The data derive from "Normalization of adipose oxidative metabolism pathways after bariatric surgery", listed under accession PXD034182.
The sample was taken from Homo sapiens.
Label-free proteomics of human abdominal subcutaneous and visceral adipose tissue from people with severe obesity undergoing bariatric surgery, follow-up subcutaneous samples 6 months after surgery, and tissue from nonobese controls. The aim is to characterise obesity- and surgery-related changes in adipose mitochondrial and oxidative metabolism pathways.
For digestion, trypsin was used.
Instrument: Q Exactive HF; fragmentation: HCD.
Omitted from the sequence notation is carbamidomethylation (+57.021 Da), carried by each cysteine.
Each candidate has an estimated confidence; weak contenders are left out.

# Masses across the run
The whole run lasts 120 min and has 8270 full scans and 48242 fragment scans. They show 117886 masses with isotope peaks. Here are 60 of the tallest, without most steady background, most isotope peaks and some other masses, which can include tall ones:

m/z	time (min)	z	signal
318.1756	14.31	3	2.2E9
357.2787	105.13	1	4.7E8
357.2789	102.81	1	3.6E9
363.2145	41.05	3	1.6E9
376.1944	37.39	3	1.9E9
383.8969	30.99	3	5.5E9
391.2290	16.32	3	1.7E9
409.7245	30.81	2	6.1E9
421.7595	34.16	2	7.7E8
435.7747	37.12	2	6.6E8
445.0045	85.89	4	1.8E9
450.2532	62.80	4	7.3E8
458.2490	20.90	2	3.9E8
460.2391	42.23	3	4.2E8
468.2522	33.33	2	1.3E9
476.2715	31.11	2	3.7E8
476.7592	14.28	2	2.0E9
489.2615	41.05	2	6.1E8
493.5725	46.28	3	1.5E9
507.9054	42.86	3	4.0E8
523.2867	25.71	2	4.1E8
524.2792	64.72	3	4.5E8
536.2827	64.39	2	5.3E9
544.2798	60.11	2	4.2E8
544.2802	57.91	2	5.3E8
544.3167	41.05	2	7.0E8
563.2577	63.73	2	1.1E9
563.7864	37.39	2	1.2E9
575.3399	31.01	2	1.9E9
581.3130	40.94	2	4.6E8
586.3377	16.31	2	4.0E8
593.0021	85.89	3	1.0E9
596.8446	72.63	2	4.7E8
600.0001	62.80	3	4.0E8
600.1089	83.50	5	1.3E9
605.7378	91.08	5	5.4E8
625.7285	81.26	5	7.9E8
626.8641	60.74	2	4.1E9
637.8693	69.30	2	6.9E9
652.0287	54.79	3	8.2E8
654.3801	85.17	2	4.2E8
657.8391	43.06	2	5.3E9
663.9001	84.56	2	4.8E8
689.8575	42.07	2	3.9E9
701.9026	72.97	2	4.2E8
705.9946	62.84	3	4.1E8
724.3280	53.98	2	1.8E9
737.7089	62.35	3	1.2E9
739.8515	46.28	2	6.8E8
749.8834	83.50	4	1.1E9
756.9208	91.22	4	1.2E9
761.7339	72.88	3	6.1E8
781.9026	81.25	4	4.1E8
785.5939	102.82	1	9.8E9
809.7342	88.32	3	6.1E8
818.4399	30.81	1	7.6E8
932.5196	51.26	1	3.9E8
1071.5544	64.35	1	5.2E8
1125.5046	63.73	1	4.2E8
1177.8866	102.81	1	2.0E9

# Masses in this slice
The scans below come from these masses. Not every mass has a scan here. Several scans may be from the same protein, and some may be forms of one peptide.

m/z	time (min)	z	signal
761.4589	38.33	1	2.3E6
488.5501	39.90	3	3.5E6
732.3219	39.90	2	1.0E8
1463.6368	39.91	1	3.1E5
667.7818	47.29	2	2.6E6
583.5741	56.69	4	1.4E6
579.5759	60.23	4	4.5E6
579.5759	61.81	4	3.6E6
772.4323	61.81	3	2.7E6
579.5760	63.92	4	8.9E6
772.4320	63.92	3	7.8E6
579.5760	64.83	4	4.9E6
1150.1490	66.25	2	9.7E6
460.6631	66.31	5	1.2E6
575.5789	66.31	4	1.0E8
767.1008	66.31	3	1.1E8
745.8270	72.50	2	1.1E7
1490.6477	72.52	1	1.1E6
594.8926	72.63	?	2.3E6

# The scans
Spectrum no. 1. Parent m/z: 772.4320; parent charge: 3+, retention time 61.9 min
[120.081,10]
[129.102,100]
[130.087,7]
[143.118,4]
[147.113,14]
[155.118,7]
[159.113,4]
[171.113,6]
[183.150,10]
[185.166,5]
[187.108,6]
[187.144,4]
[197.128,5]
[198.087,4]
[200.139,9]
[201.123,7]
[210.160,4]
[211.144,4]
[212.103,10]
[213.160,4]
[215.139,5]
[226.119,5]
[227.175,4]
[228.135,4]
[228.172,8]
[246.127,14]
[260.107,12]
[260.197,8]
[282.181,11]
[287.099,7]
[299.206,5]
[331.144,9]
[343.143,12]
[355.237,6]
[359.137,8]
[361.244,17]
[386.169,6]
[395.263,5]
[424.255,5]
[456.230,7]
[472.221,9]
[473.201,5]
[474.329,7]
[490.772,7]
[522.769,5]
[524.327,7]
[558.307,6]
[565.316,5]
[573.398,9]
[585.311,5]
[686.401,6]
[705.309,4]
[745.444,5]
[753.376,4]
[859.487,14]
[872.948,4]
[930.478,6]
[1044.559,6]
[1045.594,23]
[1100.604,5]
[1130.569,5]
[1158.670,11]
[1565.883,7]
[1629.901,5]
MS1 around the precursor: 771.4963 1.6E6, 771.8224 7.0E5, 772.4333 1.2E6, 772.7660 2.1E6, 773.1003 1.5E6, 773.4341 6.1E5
Labelled peaks:
129.102: y1-H2O+
130.087: y1-NH3+
147.113: y1+
210.160: b2-H2O+
211.144: b2-NH3+
228.135: int VAG
228.172: b2+
260.107: int AGM
260.197: y2+
282.181: b3-NH3+
287.099: int NGD
299.206: b3+
331.144: int AGMA
359.137: int PNM[Oxidation]
361.244: y3+
386.169: int VNGD
472.221: int PNM[Oxidation]I
474.329: y4+
522.769: b10++
558.307: b6+
573.398: y5+
686.401: b7+
745.444: y7+
859.487: y8+
1044.559: y20++
1045.594: y10+
1158.670: y11+
1565.883: y15-CH4SO+
1629.901: y15+
Shortlist: {"KVAGMAKPNM[Oxidation]IISVNGDVITIK": 0.99}
From: Fatty acid-binding protein, adipocyte (FABP4, P15090)

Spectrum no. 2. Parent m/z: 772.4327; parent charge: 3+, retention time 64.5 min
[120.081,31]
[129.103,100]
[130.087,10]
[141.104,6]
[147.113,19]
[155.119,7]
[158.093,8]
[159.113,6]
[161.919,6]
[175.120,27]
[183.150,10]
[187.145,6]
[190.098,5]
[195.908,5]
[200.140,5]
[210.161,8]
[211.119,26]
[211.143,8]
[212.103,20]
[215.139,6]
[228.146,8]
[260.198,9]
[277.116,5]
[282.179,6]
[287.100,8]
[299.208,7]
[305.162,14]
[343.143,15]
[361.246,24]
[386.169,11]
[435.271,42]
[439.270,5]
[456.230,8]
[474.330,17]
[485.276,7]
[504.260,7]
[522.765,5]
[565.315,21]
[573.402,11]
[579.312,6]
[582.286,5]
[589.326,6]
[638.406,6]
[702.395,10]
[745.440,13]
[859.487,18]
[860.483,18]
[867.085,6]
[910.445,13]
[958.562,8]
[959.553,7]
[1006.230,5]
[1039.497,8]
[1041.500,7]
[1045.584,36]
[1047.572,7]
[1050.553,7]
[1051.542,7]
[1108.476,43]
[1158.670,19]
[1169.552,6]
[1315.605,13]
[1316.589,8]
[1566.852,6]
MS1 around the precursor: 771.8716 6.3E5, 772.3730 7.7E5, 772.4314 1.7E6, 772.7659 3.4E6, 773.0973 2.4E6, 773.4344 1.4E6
The same precursor as scan 1, but 3 min later. A modification may sit on another residue here, which would move the fragments between the two sites. The peaks in common include scan 1's y2+, y3+, y4+, y5+, y7+, y8+, y10+ and y11+.
Labelled peaks:
129.103: y1-H2O+
130.087: y1-NH3+
141.104: b3-H2O++
147.113: y1+
210.161: b2-H2O+
211.143: b2-NH3+
260.198: y2+
282.179: b3-NH3+
287.100: int NGD
299.208: b3+
343.143: int PNM
361.246: y3+
386.169: int VNGD
439.270: b5-CH4SO+
456.230: int PNMI
474.330: y4+
522.765: b10++
573.402: y5+
579.312: b11++
702.395: b7+
745.440: y7+
859.487: y8+
860.483: y8+ M+1
958.562: y9+
1045.584: y10+
1158.670: y11+
Shortlist: {"KVAGM[Oxidation]AKPNMIISVNGDVITIK": 0.90, "KVAGMAKPNM[Oxidation]IISVNGDVITIK": 0.10}
From: Fatty acid-binding protein, adipocyte (FABP4, P15090)

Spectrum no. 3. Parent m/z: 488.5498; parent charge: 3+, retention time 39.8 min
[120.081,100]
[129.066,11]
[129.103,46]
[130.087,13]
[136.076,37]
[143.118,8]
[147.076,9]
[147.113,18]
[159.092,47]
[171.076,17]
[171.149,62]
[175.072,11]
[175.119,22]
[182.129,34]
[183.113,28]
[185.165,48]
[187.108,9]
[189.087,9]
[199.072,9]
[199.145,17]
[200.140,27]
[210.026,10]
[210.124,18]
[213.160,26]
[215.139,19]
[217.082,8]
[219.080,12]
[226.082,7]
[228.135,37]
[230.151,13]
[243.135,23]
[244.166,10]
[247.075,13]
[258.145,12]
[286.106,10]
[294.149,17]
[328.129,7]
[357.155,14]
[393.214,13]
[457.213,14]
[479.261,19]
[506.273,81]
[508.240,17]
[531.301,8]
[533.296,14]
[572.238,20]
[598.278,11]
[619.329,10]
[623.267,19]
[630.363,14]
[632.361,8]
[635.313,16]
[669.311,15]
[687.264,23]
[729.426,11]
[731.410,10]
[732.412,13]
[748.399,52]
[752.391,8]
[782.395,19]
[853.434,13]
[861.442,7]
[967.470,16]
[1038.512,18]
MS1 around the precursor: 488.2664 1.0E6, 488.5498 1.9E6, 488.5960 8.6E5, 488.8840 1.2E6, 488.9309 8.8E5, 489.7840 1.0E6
Labelled peaks:
120.081: immonium F
129.103: y1-H2O+
130.087: y1-NH3+
136.076: immonium Y
147.113: y1+
185.165: a2+
213.160: b2+
230.151: y2-CH4SO+
294.149: y2+
393.214: y3-CH4SO+
457.213: y3+
508.240: y4-CH4SO+
572.238: y4+
623.267: y5-CH4SO+
687.264: y5+
Shortlist: {"LVSSENFDDYM[Oxidation]K": 0.99}
From: Fatty acid-binding protein, adipocyte (FABP4, P15090) (or a close relative)

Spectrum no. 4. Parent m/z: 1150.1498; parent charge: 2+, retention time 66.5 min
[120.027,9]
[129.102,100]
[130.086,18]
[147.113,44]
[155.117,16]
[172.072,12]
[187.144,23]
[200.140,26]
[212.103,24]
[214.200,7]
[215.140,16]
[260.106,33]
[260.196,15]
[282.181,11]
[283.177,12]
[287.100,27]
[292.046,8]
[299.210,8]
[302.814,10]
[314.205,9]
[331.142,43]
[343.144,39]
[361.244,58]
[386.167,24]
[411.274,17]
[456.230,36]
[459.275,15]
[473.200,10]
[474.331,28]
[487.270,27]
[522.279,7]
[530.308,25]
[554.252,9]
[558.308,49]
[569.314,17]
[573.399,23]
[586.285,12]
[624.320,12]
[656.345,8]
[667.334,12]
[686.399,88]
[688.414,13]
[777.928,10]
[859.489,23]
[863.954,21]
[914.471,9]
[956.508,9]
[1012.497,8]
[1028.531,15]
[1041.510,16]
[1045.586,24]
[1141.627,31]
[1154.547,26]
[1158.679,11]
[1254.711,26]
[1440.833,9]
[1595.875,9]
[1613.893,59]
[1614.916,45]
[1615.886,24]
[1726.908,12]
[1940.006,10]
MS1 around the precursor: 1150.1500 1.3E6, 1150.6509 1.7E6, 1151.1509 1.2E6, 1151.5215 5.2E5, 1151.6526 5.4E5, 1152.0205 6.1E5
Relative to scan 1, this peptide measures about 15.99 Da lighter. Shared peaks include that scan's y1+, y2+, y3+, y4+, y5+, y8+, y10+ and y11+. Shifted by that mass: that scan's y15+ to 1613.893.
Labelled peaks:
129.102: y1-H2O+
130.086: y1-NH3+
147.113: y1+
172.072: int NG
187.144: int IT-CO
200.140: int AK
212.103: int PN
215.140: int IT
260.106: int AGM
260.196: y2+
282.181: b3-NH3+
287.100: int NGD
299.210: b3+
314.205: int IIS
331.142: int AGMA
343.144: int PNM
361.244: y3+
386.167: int VNGD
456.230: int PNMI
459.275: a5+
474.331: y4+
487.270: b5+
558.308: b6+
569.314: int PNMII
573.399: y5+
656.345: int PNMIIS
686.399: b7+
688.414: y6+
777.928: b15++
859.489: y8+
863.954: b17++
1028.531: b10+
1045.586: y10+
1141.627: b11+
1158.679: y11+
1254.711: b12+
1440.833: b14+
1595.875: y15-H2O+
1613.893: y15+
1726.908: b17+
Shortlist: {"KVAGMAKPNMIISVNGDVITIK": 0.99}
From: Fatty acid-binding protein, adipocyte (FABP4, P15090)

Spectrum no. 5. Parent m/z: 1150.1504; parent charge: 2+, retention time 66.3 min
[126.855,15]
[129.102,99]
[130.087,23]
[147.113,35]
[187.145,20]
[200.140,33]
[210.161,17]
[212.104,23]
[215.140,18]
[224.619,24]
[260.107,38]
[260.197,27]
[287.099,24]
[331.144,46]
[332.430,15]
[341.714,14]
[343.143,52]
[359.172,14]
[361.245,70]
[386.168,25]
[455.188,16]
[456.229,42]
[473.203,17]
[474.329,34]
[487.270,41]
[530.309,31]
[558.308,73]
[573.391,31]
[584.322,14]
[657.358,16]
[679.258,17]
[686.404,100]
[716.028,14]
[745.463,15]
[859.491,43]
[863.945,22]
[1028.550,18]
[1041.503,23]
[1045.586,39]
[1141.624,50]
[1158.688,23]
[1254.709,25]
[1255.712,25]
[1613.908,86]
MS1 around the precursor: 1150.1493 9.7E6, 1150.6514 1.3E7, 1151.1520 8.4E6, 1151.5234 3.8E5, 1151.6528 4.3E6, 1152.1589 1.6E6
Same precursor as scan 4 and at about the same time. Shared peaks include scan 4's b12+, y1+, y2+, y3+, y4+, y8+, y10+ and y15+.
Labelled peaks:
129.102: y1-H2O+
130.087: y1-NH3+
147.113: y1+
187.145: int IT-CO
200.140: int AK
210.161: b2-H2O+
212.104: int PN
215.140: int IT
260.107: int AGM
260.197: y2+
287.099: int NGD
331.144: int AGMA
343.143: int PNM
361.245: y3+
386.168: int VNGD
456.229: int PNMI
474.329: y4+
487.270: b5+
530.309: a6+
558.308: b6+
686.404: b7+
859.491: y8+
1045.586: y10+
1141.624: b11+
1254.709: b12+
1255.712: b12+ M+1
1613.908: y15+
Shortlist: {"KVAGMAKPNMIISVNGDVITIK": 0.99}
From: Fatty acid-binding protein, adipocyte (FABP4, P15090)

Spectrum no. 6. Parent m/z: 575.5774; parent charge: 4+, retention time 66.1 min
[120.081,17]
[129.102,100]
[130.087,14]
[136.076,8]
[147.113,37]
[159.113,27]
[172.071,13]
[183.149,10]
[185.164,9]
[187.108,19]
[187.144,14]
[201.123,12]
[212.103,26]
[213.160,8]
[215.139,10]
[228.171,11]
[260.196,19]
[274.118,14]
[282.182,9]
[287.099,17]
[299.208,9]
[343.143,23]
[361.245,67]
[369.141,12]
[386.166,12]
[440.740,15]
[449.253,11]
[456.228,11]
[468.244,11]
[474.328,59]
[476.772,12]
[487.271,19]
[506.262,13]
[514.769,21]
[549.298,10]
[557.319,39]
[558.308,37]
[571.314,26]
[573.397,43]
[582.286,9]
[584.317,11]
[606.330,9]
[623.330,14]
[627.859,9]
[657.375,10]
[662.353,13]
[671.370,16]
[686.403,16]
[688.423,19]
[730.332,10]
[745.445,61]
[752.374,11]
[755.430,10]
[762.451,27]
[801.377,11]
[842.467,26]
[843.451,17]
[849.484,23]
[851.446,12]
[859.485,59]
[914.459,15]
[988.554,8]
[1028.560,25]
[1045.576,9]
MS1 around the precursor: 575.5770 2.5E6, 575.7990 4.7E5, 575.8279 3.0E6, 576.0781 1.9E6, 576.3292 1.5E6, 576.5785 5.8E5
Same neutral mass as scan 4, in a different charge state and at about the same time. Shared peaks include that scan's y1+, y2+, y3+, y4+, y5+, y6+, y8+ and y10+.
Labelled peaks:
129.102: y1-H2O+
130.087: y1-NH3+
147.113: y1+
159.113: int SV-CO
172.071: int NG
185.164: int VI-CO
187.108: int SV
187.144: int IT-CO
201.123: int IS
212.103: int PN
213.160: int VI
215.139: int IT
228.171: b2+
260.196: y2+
282.182: b3-NH3+
287.099: int NGD
299.208: b3+
343.143: int PNM
361.245: y3+
386.166: int VNGD
440.740: b9-NH3++
449.253: b9++
456.228: int PNMI
474.328: y4+
487.271: b5+
506.262: b10-NH3++
514.769: b10++
558.308: b6+
571.314: b11++
573.397: y5+
627.859: b12++
671.370: b13++
686.403: b7+
688.423: y6+
745.445: y7+
842.467: y8-NH3+
859.485: y8+
1028.560: y10-NH3+
1045.576: y10+
Shortlist: {"KVAGMAKPNMIISVNGDVITIK": 0.99}
From: Fatty acid-binding protein, adipocyte (FABP4, P15090)

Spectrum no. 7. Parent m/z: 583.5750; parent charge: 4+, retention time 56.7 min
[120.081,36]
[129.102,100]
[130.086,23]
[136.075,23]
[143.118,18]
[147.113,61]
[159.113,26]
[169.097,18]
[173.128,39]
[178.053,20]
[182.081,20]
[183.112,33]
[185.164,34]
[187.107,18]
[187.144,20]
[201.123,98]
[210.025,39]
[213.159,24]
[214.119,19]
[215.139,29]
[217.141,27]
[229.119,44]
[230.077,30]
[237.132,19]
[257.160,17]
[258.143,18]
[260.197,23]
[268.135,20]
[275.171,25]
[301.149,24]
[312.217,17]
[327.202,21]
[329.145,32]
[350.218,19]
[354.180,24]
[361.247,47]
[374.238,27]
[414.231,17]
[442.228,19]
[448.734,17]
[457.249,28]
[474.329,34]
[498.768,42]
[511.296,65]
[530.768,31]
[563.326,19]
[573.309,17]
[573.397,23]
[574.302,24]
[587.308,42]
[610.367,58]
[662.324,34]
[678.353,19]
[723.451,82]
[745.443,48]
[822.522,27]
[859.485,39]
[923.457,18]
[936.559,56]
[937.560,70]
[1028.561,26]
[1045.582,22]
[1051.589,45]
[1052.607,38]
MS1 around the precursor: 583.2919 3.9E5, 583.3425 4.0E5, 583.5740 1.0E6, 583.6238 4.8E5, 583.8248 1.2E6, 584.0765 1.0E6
Against scan 2, this peptide measures about 15.99 Da heavier. Recurring here: scan 2's y1+, y2+, y3+, y4+, y5+, y7+, y8+ and y10+. Shifted by that mass, divided by the ion's charge: that scan's b10++ to 530.768, b11++ to 587.308.
Labelled peaks:
129.102: y1-H2O+
130.086: y1-NH3+
147.113: y1+
260.197: y2+
301.149: int SVN
354.180: b10+++
361.247: y3+
414.231: int ISVN
448.734: b9-NH3++
457.249: b9++
474.329: y4+
530.768: b10++
573.397: y5+
574.302: b6+
587.308: b11++
745.443: y7+
859.485: y8+
1028.561: y10-NH3+
1045.582: y10+
Shortlist: {"KVAGM[Oxidation]AKPNM[Oxidation]IISVNGDVITIK": 0.99}
From: Fatty acid-binding protein, adipocyte (FABP4, P15090)

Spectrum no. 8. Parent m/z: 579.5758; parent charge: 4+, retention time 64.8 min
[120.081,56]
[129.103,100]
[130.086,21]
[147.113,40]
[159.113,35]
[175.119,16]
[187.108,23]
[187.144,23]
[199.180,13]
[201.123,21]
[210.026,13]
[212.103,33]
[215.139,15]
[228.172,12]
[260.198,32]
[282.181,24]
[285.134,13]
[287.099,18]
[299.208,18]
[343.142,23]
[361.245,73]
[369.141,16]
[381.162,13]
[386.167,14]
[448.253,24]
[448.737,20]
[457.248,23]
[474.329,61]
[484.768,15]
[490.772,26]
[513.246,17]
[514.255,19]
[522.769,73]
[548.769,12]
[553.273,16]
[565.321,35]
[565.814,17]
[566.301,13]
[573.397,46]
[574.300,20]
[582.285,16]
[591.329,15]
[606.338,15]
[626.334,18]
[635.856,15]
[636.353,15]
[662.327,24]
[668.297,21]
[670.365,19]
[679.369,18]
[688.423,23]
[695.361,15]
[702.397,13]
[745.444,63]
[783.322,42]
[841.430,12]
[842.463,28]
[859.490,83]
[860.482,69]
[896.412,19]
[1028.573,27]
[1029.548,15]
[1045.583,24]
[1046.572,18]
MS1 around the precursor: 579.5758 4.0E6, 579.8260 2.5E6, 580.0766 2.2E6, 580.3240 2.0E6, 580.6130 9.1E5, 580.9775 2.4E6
Same neutral mass as scan 1, at another charge, but 3 min later. A modification may sit on another residue here, which would move the fragments between the two sites. Shared peaks include that scan's y1+, y2+, y3+, y4+, y5+, y7+, y8+ and y10+.
Labelled peaks:
129.103: y1-H2O+
130.086: y1-NH3+
147.113: y1+
159.113: int SV-CO
187.108: int SV
187.144: int IT-CO
201.123: int IS
212.103: int PN
215.139: int IT
228.172: b2+
260.198: y2+
282.181: b3-NH3+
287.099: int NGD
299.208: b3+
343.142: int PNM
361.245: y3+
386.167: int VNGD
448.737: b9-NH3++
457.248: b9++
474.329: y4+
514.255: b10-NH3++
522.769: b10++
573.397: y5+
574.300: b6+
635.856: b12++
636.353: b12++ M+1
670.365: b13-H2O++
679.369: b13++
688.423: y6+
702.397: b7+
745.444: y7+
842.463: y8-NH3+
859.490: y8+
1028.573: y10-NH3+
1045.583: y10+
Shortlist: {"KVAGM[Oxidation]AKPNMIISVNGDVITIK": 0.99}
From: Fatty acid-binding protein, adipocyte (FABP4, P15090)

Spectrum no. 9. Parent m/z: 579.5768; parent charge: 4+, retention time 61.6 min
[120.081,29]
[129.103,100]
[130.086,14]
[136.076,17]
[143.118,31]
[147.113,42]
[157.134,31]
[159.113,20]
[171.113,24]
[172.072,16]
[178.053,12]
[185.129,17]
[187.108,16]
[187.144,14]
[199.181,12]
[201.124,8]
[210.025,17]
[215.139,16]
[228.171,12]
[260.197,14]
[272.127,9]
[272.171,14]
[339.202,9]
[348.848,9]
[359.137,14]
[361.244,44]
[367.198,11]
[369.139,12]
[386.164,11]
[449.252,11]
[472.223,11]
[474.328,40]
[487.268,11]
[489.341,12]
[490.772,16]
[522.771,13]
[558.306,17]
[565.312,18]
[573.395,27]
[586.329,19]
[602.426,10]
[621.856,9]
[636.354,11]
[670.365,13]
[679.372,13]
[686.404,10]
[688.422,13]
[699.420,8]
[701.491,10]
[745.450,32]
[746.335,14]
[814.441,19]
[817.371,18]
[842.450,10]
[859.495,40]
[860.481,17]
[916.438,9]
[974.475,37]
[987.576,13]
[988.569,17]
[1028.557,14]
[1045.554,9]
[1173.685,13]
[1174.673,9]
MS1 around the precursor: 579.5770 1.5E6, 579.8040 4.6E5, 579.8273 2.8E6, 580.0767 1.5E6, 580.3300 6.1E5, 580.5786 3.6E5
Same neutral mass as scan 2, at another charge, but 3 min earlier. A modification may sit on another residue here, which would move the fragments between the two sites. Shared peaks include scan 2's b10++, y1+, y2+, y3+, y4+, y5+, y7+ and y8+.
Labelled peaks:
129.103: y1-H2O+
130.086: y1-NH3+
147.113: y1+
228.171: b2+
260.197: y2+
272.127: int GDV
339.202: b4-NH3+
348.848: b10+++
359.137: int PNM[Oxidation]
361.244: y3+
386.164: int VNGD
449.252: b9++
472.223: int PNM[Oxidation]I
474.328: y4+
487.268: b5+
522.771: b10++
558.306: b6+
573.395: y5+
670.365: b13-H2O++
679.372: b13++
686.404: b7+
688.422: y6+
745.450: y7+
814.441: b16++
842.450: y8-NH3+
859.495: y8+
1028.557: b20++
Shortlist: {"KVAGMAKPNM[Oxidation]IISVNGDVITIK": 0.99}
From: Fatty acid-binding protein, adipocyte (FABP4, P15090)

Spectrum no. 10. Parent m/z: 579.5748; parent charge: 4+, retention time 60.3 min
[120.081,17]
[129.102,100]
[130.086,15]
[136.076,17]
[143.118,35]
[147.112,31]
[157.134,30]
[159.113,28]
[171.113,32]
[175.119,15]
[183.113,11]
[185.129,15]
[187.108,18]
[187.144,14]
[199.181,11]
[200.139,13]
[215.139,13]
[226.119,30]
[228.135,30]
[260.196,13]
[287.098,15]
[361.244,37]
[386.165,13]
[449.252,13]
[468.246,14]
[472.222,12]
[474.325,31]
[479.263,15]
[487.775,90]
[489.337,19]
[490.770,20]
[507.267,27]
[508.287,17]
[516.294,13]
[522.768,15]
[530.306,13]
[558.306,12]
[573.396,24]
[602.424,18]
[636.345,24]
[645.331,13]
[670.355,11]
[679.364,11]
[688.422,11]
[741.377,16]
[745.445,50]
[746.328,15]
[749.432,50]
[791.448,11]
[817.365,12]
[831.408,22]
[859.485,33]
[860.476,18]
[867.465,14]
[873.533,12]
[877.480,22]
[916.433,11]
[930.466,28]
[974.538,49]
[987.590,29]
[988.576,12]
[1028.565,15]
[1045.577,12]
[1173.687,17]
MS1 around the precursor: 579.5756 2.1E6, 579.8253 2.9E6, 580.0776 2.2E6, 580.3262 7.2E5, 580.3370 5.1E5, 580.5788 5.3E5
Same precursor as scan 8, but 5 min earlier. A modification may sit on another residue here, which would move the fragments between the two sites. The peaks in common include that scan's y2+, y3+, y4+, y5+, y6+, y7+, y8+ and y10+.
Labelled peaks:
129.102: y1-H2O+
130.086: y1-NH3+
147.112: y1+
228.135: int VAG
260.196: y2+
287.098: int NGD
361.244: y3+
386.165: int VNGD
449.252: b9++
472.222: int PNM[Oxidation]I
474.325: y4+
522.768: b10++
530.306: a6+
558.306: b6+
573.396: y5+
670.355: b13-H2O++
679.364: b13++
688.422: y6+
745.445: y7+
859.485: y8+
1045.577: y10+
Shortlist: {"KVAGMAKPNM[Oxidation]IISVNGDVITIK": 0.98}
From: Fatty acid-binding protein, adipocyte (FABP4, P15090)

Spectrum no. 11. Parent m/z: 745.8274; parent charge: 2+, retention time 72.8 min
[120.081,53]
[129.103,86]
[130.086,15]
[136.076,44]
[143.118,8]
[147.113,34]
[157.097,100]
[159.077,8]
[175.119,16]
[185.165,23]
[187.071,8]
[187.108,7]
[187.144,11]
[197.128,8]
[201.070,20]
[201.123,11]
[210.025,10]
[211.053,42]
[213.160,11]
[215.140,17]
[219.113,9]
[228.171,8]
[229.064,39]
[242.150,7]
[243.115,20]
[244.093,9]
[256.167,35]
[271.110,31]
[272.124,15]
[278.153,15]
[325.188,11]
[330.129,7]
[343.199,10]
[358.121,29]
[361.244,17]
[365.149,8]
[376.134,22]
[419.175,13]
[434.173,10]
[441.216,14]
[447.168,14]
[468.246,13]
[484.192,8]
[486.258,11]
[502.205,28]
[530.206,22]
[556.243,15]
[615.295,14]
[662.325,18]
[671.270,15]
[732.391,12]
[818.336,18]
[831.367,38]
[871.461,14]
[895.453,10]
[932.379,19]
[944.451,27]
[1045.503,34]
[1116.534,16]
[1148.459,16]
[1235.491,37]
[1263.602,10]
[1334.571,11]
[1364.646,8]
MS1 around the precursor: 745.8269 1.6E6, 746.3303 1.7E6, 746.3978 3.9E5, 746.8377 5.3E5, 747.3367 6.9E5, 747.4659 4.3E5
Labelled peaks:
120.081: immonium F
129.103: a1+
130.086: y1-NH3+
136.076: immonium Y
147.113: y1+
157.097: b1+
187.108: int VS
228.171: a2+
244.093: int EN
256.167: b2+
278.153: y2+
325.188: b3-H2O+
343.199: b3+
441.216: y3+
556.243: y4+
671.270: y5+
818.336: y6+
932.379: y7+
1148.459: y9+
1235.491: y10+
1334.571: y11+
Shortlist: {"[Carbamyl]-LVSSENFDDYMK": 0.90}
From: Fatty acid-binding protein, adipocyte (FABP4, P15090) (or a close relative)

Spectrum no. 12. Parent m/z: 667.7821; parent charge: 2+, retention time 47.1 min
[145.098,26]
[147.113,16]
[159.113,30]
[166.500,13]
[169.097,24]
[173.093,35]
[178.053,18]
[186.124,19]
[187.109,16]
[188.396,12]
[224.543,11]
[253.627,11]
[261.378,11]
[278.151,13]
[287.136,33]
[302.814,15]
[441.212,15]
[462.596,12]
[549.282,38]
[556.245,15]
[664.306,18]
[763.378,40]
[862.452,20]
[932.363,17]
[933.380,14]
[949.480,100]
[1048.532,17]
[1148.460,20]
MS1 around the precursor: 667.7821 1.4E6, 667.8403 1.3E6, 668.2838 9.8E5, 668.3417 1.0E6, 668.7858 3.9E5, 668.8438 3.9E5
Against scan 11, the neutral mass is about 156.09 Da lighter. The peaks in common include scan 11's y1+, y2+, y3+, y4+ and y9+. Moved by the same mass: scan 11's b3+ to 187.109 (b2+ here).
Labelled peaks:
147.113: y1+
159.113: a2+
169.097: b2-H2O+
187.109: b2+
278.151: y2+
441.212: y3+
556.245: y4+
664.306: b6+
1148.460: y9+
Shortlist: {"VSSENFDDYMK": 0.99}
From: Fatty acid-binding protein, adipocyte (FABP4, P15090) (or a close relative)

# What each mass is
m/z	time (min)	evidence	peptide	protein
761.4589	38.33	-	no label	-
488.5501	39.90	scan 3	LVSSENFDDYM[Oxidation]K	FABP4 (or a close relative)
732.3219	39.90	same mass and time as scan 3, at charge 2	LVSSENFDDYM[Oxidation]K	FABP4 (or a close relative)
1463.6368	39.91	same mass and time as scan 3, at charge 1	LVSSENFDDYM[Oxidation]K	FABP4 (or a close relative)
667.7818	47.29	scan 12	VSSENFDDYMK	FABP4 (or a close relative)
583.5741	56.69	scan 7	KVAGM[Oxidation]AKPNM[Oxidation]IISVNGDVITIK	FABP4
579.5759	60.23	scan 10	KVAGMAKPNM[Oxidation]IISVNGDVITIK	FABP4
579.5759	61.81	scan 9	KVAGMAKPNM[Oxidation]IISVNGDVITIK	FABP4
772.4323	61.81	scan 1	KVAGMAKPNM[Oxidation]IISVNGDVITIK	FABP4
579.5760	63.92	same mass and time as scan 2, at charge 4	KVAGM[Oxidation]AKPNMIISVNGDVITIK (site uncertain)	FABP4
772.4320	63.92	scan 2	KVAGM[Oxidation]AKPNMIISVNGDVITIK (site uncertain)	FABP4
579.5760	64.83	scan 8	KVAGM[Oxidation]AKPNMIISVNGDVITIK	FABP4
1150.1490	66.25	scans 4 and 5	KVAGMAKPNMIISVNGDVITIK	FABP4
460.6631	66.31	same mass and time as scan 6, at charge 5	KVAGMAKPNMIISVNGDVITIK	FABP4
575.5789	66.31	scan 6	KVAGMAKPNMIISVNGDVITIK	FABP4
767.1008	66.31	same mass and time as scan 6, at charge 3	KVAGMAKPNMIISVNGDVITIK	FABP4
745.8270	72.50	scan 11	[Carbamyl]-LVSSENFDDYMK	FABP4 (or a close relative)
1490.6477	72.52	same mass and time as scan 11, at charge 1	[Carbamyl]-LVSSENFDDYMK	FABP4 (or a close relative)
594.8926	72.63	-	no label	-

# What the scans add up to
- Scans 1, 2, 3, 4, 5, 6, 7, 8, 9, 10, 11 and 12: 3 peptides of Fatty acid-binding protein, adipocyte (FABP4, P15090). These scans cover residues 11-22 and 32-53 of its 132 residues. 2 of the peptides could also come from a close relative.